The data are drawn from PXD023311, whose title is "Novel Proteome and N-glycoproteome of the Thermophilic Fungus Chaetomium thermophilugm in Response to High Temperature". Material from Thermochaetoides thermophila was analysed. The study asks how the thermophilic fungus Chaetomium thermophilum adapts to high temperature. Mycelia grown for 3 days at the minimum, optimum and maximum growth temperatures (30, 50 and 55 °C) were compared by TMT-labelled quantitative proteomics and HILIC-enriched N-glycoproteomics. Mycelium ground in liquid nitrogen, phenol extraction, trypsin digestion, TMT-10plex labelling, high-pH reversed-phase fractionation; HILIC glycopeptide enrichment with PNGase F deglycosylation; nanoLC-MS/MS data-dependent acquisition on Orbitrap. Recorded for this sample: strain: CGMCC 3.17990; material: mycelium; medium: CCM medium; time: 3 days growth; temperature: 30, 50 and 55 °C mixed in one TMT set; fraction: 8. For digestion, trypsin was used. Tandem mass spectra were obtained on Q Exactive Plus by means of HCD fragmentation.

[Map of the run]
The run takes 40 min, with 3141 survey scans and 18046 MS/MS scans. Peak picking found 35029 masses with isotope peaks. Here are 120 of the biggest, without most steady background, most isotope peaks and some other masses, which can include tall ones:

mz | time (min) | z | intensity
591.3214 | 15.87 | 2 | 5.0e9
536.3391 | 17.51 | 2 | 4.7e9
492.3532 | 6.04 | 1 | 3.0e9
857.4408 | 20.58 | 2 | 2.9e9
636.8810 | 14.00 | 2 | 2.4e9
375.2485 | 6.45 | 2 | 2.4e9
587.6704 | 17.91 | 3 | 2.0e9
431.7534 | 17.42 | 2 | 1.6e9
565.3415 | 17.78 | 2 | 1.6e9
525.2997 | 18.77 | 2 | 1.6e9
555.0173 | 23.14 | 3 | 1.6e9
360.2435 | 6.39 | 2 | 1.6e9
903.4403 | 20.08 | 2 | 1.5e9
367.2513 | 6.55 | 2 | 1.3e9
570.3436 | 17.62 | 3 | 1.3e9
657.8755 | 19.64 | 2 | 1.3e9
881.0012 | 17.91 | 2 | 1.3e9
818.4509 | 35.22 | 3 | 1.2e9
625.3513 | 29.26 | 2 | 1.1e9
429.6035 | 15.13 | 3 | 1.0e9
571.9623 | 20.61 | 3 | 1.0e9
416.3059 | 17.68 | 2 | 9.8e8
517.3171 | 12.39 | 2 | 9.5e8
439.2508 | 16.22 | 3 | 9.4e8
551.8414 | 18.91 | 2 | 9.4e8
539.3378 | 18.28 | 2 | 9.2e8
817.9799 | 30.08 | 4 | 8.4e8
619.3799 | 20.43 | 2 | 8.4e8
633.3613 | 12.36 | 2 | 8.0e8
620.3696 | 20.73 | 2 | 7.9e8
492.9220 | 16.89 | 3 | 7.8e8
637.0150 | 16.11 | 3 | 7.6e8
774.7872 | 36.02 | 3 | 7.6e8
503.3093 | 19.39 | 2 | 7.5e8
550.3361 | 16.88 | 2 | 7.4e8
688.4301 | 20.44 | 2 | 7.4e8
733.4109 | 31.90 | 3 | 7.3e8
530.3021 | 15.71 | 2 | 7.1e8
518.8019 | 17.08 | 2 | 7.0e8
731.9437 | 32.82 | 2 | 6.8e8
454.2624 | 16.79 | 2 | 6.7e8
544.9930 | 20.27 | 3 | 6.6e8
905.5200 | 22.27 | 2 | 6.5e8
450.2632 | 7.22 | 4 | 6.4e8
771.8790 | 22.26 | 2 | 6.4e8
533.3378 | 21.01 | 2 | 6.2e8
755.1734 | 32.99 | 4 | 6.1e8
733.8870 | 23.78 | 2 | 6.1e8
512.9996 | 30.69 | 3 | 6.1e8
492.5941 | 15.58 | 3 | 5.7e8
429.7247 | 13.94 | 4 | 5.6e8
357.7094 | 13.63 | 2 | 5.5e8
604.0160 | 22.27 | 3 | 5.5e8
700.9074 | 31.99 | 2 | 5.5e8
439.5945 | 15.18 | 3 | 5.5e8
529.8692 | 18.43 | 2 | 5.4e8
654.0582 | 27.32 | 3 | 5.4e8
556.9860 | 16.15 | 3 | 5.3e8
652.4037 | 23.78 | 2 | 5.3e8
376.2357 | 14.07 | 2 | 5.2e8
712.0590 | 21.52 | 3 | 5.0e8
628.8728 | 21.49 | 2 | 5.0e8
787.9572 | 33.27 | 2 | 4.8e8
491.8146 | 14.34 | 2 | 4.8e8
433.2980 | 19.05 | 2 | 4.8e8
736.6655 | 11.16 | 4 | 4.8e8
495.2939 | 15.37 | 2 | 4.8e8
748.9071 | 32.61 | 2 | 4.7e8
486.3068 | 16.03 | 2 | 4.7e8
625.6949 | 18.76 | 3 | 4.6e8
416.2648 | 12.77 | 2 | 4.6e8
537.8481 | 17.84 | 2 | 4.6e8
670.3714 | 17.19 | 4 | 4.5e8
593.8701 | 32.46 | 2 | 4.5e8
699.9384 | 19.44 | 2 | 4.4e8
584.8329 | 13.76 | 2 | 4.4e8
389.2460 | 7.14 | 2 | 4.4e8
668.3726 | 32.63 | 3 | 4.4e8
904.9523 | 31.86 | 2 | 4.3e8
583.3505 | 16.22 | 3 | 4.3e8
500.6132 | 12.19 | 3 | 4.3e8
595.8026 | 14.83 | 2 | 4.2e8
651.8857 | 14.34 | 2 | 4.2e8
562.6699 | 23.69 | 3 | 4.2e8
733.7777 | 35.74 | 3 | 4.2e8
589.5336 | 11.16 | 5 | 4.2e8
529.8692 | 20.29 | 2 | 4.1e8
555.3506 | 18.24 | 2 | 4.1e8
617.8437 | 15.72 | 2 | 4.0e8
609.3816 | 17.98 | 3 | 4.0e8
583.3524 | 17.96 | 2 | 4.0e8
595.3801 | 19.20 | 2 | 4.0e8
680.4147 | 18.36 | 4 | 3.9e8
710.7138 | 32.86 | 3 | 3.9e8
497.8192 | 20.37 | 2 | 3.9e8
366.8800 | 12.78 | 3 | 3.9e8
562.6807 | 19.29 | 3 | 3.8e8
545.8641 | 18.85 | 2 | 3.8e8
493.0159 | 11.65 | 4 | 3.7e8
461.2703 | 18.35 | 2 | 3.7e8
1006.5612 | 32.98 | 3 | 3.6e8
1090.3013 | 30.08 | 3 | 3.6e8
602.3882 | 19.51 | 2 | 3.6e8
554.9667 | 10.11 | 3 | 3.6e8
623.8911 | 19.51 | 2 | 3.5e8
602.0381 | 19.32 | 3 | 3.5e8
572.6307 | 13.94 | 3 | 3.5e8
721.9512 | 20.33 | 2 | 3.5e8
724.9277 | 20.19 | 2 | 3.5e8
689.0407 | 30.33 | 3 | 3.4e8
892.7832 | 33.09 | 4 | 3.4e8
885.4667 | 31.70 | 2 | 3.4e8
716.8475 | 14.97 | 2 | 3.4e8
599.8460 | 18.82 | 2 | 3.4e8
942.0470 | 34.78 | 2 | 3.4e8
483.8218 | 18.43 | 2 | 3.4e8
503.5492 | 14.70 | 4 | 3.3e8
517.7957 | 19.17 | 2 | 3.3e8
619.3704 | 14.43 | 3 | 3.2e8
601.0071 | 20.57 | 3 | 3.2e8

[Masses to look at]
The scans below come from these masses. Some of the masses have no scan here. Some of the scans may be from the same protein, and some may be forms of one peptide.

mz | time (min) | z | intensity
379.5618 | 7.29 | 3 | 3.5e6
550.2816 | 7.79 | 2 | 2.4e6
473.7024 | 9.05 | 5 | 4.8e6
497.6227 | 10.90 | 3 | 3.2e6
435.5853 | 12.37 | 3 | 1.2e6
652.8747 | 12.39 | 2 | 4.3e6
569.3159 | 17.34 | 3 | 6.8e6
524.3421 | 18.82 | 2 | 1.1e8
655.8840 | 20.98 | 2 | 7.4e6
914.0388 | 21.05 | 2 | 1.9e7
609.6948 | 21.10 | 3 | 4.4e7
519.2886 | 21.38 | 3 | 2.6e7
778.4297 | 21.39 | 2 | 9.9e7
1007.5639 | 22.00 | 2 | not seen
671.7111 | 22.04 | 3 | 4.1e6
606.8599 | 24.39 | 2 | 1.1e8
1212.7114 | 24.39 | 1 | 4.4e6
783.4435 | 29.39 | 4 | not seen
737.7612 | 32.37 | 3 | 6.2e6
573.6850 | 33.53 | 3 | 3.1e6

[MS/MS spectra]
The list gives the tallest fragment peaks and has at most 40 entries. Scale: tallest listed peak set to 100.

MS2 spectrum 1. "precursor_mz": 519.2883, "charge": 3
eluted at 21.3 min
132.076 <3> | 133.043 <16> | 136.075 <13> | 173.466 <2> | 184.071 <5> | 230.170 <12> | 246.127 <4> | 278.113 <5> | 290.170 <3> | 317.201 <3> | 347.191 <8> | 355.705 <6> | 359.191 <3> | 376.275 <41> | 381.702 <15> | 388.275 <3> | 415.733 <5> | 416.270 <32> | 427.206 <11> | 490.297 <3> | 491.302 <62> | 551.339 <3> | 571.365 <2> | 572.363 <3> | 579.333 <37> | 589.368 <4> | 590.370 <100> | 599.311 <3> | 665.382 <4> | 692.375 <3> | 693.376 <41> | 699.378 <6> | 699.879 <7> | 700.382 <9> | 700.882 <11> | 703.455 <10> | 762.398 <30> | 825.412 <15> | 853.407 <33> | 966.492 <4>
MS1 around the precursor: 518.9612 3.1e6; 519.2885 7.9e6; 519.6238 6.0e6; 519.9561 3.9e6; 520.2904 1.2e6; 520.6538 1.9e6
Annotated peaks: y1 at 376.275, y2 at 491.302, y3 at 590.370, y4 at 703.455, b1 at 317.201, b2 at 416.270, b3 at 579.333, b4 at 693.376, b5 at 853.407, b6 at 966.492, y3-H2O at 572.363, a2 at 388.275, a3 at 551.339, a4 at 665.382, a5 at 825.412, YN internal at 278.113, immonium C(cam) at 133.043, immonium Y at 136.075, intact tag at 230.170
Possible peptides:
1. (+229.16)-SVYNC(+57.02)IVDK(+229.16) (prob. 0.99)
Source protein: T-complex protein 1 subunit zeta (CTHT_0019120, G0S2Z9, Chaetomium thermophilum)

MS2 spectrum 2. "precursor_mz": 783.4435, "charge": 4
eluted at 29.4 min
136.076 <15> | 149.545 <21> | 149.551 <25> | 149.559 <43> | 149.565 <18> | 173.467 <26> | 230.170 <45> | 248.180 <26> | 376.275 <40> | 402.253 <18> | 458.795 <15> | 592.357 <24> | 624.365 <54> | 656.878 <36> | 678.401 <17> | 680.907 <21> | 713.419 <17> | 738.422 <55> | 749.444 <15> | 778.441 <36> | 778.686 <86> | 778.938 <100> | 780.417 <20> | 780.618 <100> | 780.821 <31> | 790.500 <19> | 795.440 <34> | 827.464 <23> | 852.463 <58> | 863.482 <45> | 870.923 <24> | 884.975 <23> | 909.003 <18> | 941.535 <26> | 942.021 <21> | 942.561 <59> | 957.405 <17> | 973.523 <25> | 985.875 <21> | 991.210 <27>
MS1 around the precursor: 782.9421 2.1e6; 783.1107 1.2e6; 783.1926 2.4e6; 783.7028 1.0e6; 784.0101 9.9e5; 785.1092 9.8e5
Annotated peaks: -
Possible peptides: no peptide assigned

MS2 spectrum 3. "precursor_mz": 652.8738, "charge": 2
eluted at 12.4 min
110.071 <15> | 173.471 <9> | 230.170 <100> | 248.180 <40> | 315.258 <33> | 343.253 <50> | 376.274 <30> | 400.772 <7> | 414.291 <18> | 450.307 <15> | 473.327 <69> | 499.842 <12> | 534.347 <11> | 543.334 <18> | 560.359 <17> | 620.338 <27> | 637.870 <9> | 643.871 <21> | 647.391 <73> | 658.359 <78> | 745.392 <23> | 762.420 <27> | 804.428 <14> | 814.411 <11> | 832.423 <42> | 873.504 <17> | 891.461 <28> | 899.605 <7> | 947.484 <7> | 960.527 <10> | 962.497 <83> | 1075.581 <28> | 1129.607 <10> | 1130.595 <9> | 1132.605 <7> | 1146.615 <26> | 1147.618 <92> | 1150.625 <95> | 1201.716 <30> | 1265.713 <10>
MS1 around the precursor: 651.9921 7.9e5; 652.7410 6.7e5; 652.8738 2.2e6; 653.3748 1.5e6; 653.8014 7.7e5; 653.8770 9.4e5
Annotated peaks: y1 at 376.274, y2 at 473.327, y3 at 560.359, y4 at 647.391, y5 at 762.420, y6 at 891.461, y7 at 962.497, b1 at 343.253, b2 at 414.291, b3 at 543.334, b4 at 658.359, b5 at 745.392, b6 at 832.423, b6-H2O at 814.411, a1 at 315.258, a6 at 804.428, prec-H2O++ at 643.871, intact tag at 230.170
Possible peptides:
1. (+229.16)-IAEDSSPK(+229.16) (prob. 0.99)
Source protein: Putative actin-related protein (CTHT_0023770, G0S519, Chaetomium thermophilum)

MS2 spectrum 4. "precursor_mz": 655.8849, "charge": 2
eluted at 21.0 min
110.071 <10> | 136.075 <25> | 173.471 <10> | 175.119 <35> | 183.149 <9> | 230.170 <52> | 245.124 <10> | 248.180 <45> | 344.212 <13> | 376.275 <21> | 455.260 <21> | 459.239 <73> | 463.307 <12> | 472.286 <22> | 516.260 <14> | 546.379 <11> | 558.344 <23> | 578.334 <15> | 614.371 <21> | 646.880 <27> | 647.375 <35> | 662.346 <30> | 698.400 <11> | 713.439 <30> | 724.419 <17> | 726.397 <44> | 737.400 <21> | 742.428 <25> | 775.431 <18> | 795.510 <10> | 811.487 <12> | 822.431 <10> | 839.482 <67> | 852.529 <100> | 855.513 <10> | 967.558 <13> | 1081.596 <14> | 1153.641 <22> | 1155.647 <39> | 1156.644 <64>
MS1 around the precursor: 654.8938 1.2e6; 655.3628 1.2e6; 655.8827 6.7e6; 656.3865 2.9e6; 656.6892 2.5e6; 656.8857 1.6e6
Annotated peaks: y1 at 175.119, y4 at 472.286, y7 at 795.510, y8 at 852.529, y9 at 967.558, b1 at 344.212, b2 at 459.239, b3 at 516.260, b5 at 726.397, b6 at 839.482, y2-NH3 at 245.124, y4-NH3 at 455.260, a5 at 698.400, a6 at 811.487, prec-H2O++ at 646.880, prec-NH3++ at 647.375, intact tag at 230.170
Possible peptides:
1. (+229.16)-NDGPLLPISR (prob. 0.99)
Source protein: beta-glucosidase (CTHT_0065450, G0SG87, Chaetomium thermophilum)

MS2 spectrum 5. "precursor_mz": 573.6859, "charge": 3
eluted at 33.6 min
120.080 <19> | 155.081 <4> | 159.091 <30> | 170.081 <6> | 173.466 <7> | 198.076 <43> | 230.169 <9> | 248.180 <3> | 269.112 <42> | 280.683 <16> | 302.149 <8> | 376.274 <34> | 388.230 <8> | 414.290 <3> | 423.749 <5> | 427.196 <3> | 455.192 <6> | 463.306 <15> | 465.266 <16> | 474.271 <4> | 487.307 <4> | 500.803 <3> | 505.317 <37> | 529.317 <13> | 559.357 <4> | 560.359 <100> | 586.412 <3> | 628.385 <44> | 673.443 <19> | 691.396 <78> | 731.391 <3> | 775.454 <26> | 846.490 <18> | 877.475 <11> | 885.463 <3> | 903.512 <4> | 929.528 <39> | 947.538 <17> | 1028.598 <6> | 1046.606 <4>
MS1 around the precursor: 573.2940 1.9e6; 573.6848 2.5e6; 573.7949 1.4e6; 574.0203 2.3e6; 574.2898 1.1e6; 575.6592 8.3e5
Annotated peaks: y1 at 376.274, y2 at 463.306, y3 at 560.359, y3++ at 280.683, y4 at 673.443, b2 at 414.290, b3 at 529.317, b4 at 628.385, b5 at 775.454, b6 at 846.490, b7 at 947.538, b8 at 1046.606, b7-H2O at 929.528, b8-H2O at 1028.598, immonium F at 120.080, intact tag at 230.169
Possible peptides:
1. (+229.16)-IADVFATVLPSK(+229.16) (prob. 0.99)
Source protein: Sacsin/Nov domain-containing protein (CTHT_0067550, G0SGU0, Chaetomium thermophilum)

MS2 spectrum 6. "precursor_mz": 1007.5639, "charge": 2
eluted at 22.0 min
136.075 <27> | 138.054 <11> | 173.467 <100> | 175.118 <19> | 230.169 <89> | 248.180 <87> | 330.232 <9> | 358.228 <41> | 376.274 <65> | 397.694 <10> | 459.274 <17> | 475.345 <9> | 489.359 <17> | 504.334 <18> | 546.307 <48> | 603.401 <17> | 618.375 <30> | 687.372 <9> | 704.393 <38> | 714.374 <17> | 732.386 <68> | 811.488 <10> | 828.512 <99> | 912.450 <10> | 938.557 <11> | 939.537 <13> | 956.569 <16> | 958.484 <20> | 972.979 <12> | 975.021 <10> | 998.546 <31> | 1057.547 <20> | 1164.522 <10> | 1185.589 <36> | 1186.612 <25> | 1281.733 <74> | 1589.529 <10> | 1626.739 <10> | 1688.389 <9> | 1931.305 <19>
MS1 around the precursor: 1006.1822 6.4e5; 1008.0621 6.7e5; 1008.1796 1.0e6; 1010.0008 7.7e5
Annotated peaks: y1 at 376.274, y2 at 504.334, y3 at 618.375, y5 at 828.512, y6 at 956.569, y9 at 1281.733, b1 at 358.228, b2 at 459.274, b3 at 546.307, b4 at 732.386, b6 at 958.484, b7 at 1057.547, y5-NH3 at 811.488, y6-NH3 at 939.537, b4-H2O at 714.374, a1 at 330.232, a4 at 704.393, prec-NH3++ at 998.546, intact tag at 230.169
Possible peptides:
1. (+229.16)-QTSWPEVQPINQK(+229.16) as its M+1 isotope (prob. 0.99)
Source protein: Putative actin-related protein (CTHT_0023770, G0S519, Chaetomium thermophilum)

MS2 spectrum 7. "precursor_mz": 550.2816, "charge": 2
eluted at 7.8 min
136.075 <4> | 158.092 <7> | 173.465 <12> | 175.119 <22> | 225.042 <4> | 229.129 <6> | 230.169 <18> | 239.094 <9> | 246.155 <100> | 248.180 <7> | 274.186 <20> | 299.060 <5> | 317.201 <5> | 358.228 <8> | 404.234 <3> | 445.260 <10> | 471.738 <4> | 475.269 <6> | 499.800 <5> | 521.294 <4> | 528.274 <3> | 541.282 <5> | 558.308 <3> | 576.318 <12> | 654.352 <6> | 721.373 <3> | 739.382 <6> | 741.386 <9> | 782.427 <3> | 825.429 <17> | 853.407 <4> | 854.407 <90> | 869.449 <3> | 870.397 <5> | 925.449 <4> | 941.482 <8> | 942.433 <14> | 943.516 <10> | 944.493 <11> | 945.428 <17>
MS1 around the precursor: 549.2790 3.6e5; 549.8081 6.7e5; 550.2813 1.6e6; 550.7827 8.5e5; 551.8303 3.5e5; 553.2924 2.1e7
Annotated peaks: y1 at 175.119, y2 at 246.155, b1 at 317.201, b2 at 404.234, b3 at 475.269, b4 at 576.318, b5 at 739.382, b6 at 854.407, b7 at 925.449, y1-NH3 at 158.092, y2-NH3 at 229.129, b4-H2O at 558.308, b5-H2O at 721.373, prec-H2O++ at 541.282, immonium Y at 136.075, intact tag at 230.169
Possible peptides:
1. (+229.16)-SSATYDAR (prob. 0.99)
Source protein: Bromo domain-containing protein (CTHT_0015200, G0S1X6, Chaetomium thermophilum)

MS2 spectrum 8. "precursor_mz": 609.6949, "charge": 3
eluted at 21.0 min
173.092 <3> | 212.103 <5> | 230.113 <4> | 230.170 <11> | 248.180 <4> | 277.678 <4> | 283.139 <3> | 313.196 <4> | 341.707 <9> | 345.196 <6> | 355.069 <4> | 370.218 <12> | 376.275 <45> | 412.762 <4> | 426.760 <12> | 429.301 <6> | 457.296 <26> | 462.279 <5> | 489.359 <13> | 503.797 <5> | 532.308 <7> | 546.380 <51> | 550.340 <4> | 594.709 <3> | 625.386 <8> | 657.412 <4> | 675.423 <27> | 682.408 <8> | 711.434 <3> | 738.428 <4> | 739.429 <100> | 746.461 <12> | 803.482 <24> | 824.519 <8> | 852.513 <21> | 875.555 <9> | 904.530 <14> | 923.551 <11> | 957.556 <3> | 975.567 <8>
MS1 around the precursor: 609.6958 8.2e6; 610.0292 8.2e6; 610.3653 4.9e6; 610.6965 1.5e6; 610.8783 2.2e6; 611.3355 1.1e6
Annotated peaks: y1 at 376.275, y2 at 489.359, y3 at 546.380, y4 at 675.423, y5 at 746.461, y6 at 803.482, y7 at 904.530, y8 at 975.567, b3 at 457.296, b5 at 625.386, b6 at 682.408, b7 at 739.429, b8 at 852.513, b9 at 923.551, y4-H2O at 657.412, y8-H2O at 957.556, a3 at 429.301, a7 at 711.434, a8 at 824.519, AT internal at 173.092, ATG-H2O internal at 212.103, ATG internal at 230.113, PAGG internal at 283.139, intact tag at 230.170
Possible peptides:
1. (+229.16)-GGIPAGGIATGAEGIK(+229.16) (prob. 0.99)
Source protein: Peptide hydrolase (CTHT_0037000, G0S7N9, Chaetomium thermophilum)

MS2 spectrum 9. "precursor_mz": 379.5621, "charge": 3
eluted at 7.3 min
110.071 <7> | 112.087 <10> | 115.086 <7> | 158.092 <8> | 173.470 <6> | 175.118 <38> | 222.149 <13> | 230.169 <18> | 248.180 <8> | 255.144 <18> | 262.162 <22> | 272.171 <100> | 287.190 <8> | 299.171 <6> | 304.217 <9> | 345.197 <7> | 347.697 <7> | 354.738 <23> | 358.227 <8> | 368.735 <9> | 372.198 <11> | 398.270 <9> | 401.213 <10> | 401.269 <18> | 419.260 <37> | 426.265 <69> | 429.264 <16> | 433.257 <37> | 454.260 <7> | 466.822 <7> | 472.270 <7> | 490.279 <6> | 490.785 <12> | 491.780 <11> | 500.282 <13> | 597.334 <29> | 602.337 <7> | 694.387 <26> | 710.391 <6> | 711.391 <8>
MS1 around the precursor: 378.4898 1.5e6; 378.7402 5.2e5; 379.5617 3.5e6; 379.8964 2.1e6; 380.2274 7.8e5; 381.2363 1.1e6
Annotated peaks: y1 at 175.118, y2 at 272.171, y3 at 401.213, y4 at 500.282, y5 at 597.334, y5++ at 299.171, y6 at 694.387, y6++ at 347.697, b1 at 287.190, b2++ at 222.149, b5++ at 368.735, b6++ at 433.257, y1-NH3 at 158.092, y2-NH3 at 255.144, b2-NH3 at 426.265, b3-NH3++ at 262.162, immonium R-NH3 at 112.087, intact tag at 230.169
Possible peptides:
1. (+229.16)-GRPPVEPR (prob. 0.99)
Source protein: SANT domain-containing protein (CTHT_0015680, G0S219, Chaetomium thermophilum)

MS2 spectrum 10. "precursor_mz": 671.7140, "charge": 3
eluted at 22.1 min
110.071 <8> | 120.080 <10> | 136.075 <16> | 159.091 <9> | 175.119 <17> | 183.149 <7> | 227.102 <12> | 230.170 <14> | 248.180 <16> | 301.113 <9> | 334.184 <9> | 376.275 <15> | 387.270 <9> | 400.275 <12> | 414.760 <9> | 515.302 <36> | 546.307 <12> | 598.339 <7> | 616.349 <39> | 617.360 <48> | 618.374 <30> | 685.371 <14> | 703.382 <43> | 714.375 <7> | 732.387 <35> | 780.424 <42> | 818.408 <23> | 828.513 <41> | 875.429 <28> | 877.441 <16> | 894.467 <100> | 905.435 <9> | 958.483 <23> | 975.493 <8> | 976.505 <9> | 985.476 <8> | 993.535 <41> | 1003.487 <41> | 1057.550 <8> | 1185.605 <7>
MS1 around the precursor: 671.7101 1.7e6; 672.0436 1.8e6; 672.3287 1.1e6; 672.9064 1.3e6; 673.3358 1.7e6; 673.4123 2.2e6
Annotated peaks: y1 at 376.275, y3 at 618.374, y5 at 828.513, y5++ at 414.760, b3 at 546.307, b4 at 732.387, b6 at 958.483, b7 at 1057.550, b8 at 1185.605, b4-H2O at 714.375, immonium W at 159.091, intact tag at 230.170
Possible peptides:
1. (+229.16)-QTSWPEVQPINQK(+229.16) (prob. 0.65)
2. none of these (prob. 0.35)
Source protein: Putative actin-related protein (CTHT_0023770, G0S519, Chaetomium thermophilum), if the peptide is right

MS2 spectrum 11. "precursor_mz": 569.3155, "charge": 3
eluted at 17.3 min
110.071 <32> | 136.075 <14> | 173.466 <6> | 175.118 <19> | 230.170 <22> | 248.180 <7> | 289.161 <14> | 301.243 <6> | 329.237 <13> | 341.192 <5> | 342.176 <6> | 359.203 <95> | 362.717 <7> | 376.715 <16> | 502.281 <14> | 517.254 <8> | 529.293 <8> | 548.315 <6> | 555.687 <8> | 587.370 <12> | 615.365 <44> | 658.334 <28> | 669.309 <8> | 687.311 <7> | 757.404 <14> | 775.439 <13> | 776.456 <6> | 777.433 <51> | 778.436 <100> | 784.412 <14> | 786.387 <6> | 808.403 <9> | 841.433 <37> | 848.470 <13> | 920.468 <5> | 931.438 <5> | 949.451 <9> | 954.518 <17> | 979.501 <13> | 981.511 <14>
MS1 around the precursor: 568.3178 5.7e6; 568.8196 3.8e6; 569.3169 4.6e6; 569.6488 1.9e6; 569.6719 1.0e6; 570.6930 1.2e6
Annotated peaks: y1 at 175.118, y5 at 517.254, y8 at 784.412, y9 at 841.433, y10 at 954.518, b3 at 502.281, b4 at 615.365, b5++ at 376.715, b14-H2O++ at 757.404, a4 at 587.370, immonium H at 110.071, intact tag at 230.170
Possible peptides:
1. (+229.16)-GTNIHLGPAVGPMGR (prob. 0.99)
Source protein: beta-glucosidase (CTHT_0065450, G0SG87, Chaetomium thermophilum)

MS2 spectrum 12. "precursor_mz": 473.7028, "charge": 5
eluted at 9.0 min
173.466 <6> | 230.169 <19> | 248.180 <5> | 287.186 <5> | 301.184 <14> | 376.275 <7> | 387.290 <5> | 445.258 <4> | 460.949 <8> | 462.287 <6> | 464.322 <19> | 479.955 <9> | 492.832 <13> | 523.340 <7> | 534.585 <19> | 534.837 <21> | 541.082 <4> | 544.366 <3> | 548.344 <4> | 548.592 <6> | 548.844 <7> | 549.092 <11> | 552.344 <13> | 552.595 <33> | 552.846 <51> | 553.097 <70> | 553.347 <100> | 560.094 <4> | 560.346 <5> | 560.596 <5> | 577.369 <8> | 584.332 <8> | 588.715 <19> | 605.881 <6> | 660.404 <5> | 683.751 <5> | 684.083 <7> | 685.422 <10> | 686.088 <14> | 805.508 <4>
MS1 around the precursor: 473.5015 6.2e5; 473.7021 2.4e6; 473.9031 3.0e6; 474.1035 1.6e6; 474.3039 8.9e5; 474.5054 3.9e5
Annotated peaks: y1 at 376.275, y4++ at 464.322, y6++ at 605.881, y7+++ at 523.340, y9+++ at 588.715, b2 at 445.258, b3++ at 301.184, b8+++ at 479.955, y5-H2O++ at 548.344, y5-NH3++ at 548.844, b3-NH3 at 584.332, intact tag at 230.169
Possible peptides:
1. (+229.16)-SQRPVK(+229.16)PE(+57.02)PPK(+229.16)K(+229.16) (prob. 0.65)
2. none of these (prob. 0.35)
Source protein: Putative 60S ribosomal protein (CTHT_0070250, G0SHJ6, Chaetomium thermophilum), if the peptide is right

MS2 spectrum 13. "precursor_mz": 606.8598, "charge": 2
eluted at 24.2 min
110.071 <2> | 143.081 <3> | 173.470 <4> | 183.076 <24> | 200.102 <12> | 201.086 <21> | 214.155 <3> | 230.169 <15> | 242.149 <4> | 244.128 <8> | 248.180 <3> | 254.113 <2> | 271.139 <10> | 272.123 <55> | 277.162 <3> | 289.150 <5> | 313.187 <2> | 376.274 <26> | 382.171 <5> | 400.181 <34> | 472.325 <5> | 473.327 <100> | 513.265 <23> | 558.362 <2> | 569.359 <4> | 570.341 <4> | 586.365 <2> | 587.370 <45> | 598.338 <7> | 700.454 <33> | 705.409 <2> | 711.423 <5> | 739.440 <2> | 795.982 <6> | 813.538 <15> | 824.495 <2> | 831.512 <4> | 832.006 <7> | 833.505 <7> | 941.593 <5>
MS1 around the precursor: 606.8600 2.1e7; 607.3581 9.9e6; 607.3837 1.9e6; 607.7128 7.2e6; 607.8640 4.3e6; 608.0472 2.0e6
Annotated peaks: y1 at 376.274, y2 at 473.327, y3 at 587.370, y4 at 700.454, y5 at 813.538, y6 at 941.593, b2 at 201.086, b3 at 272.123, b4 at 400.181, b5 at 513.265, y3-H2O at 569.359, y3-NH3 at 570.341, b2-H2O at 183.076, b3-H2O at 254.113, b4-H2O at 382.171, a3 at 244.128, AA internal at 143.081, AQ internal at 200.102, QL-CO internal at 214.155, QL internal at 242.149, AAQ internal at 271.139, AQL internal at 313.187, intact tag at 230.169
Possible peptides:
1. (+42.01)-SAAQLLNPK(+229.16) (prob. 0.99)
Source protein: T-complex protein 1 subunit zeta (CTHT_0019120, G0S2Z9, Chaetomium thermophilum)

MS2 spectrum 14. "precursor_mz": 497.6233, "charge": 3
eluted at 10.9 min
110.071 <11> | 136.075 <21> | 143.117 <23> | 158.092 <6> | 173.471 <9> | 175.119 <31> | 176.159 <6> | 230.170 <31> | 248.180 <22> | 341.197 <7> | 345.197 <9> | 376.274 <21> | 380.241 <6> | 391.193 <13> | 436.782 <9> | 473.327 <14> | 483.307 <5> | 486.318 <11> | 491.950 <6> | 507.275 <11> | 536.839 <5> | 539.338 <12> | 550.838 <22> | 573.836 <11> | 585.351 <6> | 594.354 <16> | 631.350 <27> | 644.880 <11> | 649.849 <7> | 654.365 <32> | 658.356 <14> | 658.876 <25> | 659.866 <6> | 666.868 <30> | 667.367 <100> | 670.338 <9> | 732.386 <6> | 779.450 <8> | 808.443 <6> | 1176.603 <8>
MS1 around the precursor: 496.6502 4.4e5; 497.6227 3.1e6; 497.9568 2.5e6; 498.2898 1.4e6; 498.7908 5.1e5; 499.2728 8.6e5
Annotated peaks: y1 at 175.119, y3 at 391.193, y6 at 732.386, b2++ at 380.241, b3++ at 436.782, b4++ at 486.318, b5++ at 550.838, b6++ at 594.354, b7++ at 658.876, y1-NH3 at 158.092, b6-H2O++ at 585.351, prec-NH3+++ at 491.950, intact tag at 230.170
Possible peptides:
1. (+229.16)-D(+57.02)K(+229.16)LVESER (prob. 0.70)
2. none of these (prob. 0.30)
Source protein: T-complex protein 1 subunit zeta (CTHT_0019120, G0S2Z9, Chaetomium thermophilum), if the peptide is right

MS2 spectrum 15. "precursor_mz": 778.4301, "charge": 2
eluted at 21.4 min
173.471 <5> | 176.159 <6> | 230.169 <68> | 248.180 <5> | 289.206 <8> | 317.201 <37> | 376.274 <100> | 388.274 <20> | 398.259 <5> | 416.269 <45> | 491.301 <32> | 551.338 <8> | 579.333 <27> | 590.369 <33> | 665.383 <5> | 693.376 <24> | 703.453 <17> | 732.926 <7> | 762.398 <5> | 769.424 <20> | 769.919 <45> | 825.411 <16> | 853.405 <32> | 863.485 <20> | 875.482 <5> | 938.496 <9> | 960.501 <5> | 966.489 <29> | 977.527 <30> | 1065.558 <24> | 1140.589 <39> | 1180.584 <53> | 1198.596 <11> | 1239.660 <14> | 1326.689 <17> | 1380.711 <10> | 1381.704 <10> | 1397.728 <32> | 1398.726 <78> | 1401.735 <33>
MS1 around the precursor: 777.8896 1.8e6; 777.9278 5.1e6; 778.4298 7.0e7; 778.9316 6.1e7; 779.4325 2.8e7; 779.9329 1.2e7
The same neutral mass as scan 1, in a different charge state and at about the same time. The peaks in common include scan 1's b3, b4, b5, b6, y1, y2, y3 and y4.
Annotated peaks: y1 at 376.274, y2 at 491.301, y3 at 590.369, y4 at 703.453, y5 at 863.485, y6 at 977.527, y7 at 1140.589, y8 at 1239.660, b1 at 317.201, b2 at 416.269, b3 at 579.333, b4 at 693.376, b5 at 853.405, b6 at 966.489, b7 at 1065.558, b8 at 1180.584, y6-NH3 at 960.501, b2-H2O at 398.259, a1 at 289.206, a2 at 388.274, a3 at 551.338, a4 at 665.383, a5 at 825.411, a6 at 938.496, prec-H2O++ at 769.424, prec-NH3++ at 769.919, intact tag at 230.169
Possible peptides:
1. (+229.16)-SVYNC(+57.02)IVDK(+229.16) (prob. 0.99)
Source protein: T-complex protein 1 subunit zeta (CTHT_0019120, G0S2Z9, Chaetomium thermophilum)

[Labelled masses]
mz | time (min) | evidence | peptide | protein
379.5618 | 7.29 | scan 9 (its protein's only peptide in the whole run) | (+229.16)-GRPPVEPR | SANT domain-containing protein (G0S219) (rests on one peptide)
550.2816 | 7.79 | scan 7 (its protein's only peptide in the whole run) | (+229.16)-SSATYDAR | Bromo domain-containing protein (G0S1X6) (rests on one peptide)
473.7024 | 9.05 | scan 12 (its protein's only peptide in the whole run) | (+229.16)-SQRPVK(+229.16)PE(+57.02)PPK(+229.16)K(+229.16) (uncertain) | Putative 60S ribosomal protein (G0SHJ6), if the peptide is right (rests on one peptide)
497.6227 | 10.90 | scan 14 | (+229.16)-D(+57.02)K(+229.16)LVESER (uncertain) | T-complex protein 1 subunit zeta (G0S2Z9), if the peptide is right
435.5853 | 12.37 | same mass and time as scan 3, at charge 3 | (+229.16)-IAEDSSPK(+229.16) | Putative actin-related protein (G0S519)
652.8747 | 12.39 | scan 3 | (+229.16)-IAEDSSPK(+229.16) | Putative actin-related protein (G0S519)
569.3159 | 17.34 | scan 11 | (+229.16)-GTNIHLGPAVGPMGR | beta-glucosidase (G0SG87)
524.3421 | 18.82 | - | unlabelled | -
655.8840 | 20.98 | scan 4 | (+229.16)-NDGPLLPISR | beta-glucosidase (G0SG87)
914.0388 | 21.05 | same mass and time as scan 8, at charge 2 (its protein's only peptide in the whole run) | (+229.16)-GGIPAGGIATGAEGIK(+229.16) | Peptide hydrolase (G0S7N9) (rests on one peptide)
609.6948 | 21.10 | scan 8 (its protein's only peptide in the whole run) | (+229.16)-GGIPAGGIATGAEGIK(+229.16) | Peptide hydrolase (G0S7N9) (rests on one peptide)
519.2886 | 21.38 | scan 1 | (+229.16)-SVYNC(+57.02)IVDK(+229.16) | T-complex protein 1 subunit zeta (G0S2Z9)
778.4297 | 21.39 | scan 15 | (+229.16)-SVYNC(+57.02)IVDK(+229.16) | T-complex protein 1 subunit zeta (G0S2Z9)
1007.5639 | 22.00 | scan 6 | (+229.16)-QTSWPEVQPINQK(+229.16) as its M+1 isotope | Putative actin-related protein (G0S519)
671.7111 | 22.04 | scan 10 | (+229.16)-QTSWPEVQPINQK(+229.16) (uncertain) | Putative actin-related protein (G0S519), if the peptide is right
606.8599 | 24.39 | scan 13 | (+42.01)-SAAQLLNPK(+229.16) | T-complex protein 1 subunit zeta (G0S2Z9)
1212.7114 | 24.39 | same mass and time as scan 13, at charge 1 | (+42.01)-SAAQLLNPK(+229.16) | T-complex protein 1 subunit zeta (G0S2Z9)
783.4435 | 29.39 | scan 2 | unlabelled | -
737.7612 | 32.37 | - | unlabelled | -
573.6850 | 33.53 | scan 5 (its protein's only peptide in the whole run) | (+229.16)-IADVFATVLPSK(+229.16) | Sacsin/Nov domain-containing protein (G0SGU0) (rests on one peptide)

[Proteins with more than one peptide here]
- Scans 1, 13 and 15: 2 peptides of T-complex protein 1 subunit zeta (CTHT_0019120, G0S2Z9, Chaetomium thermophilum). These scans cover residues 2-10 and 398-406 of its 546 residues. Scan 14 may belong here too.
- Scans 3 and 6: 2 peptides of Putative actin-related protein (CTHT_0023770, G0S519, Chaetomium thermophilum). These scans cover residues 24-36 and 243-250 of its 747 residues. Scan 10 may belong here too.
- Scans 4 and 11: 2 peptides of beta-glucosidase (CTHT_0065450, G0SG87, Chaetomium thermophilum). These scans cover residues 115-129 and 378-387 of its 847 residues.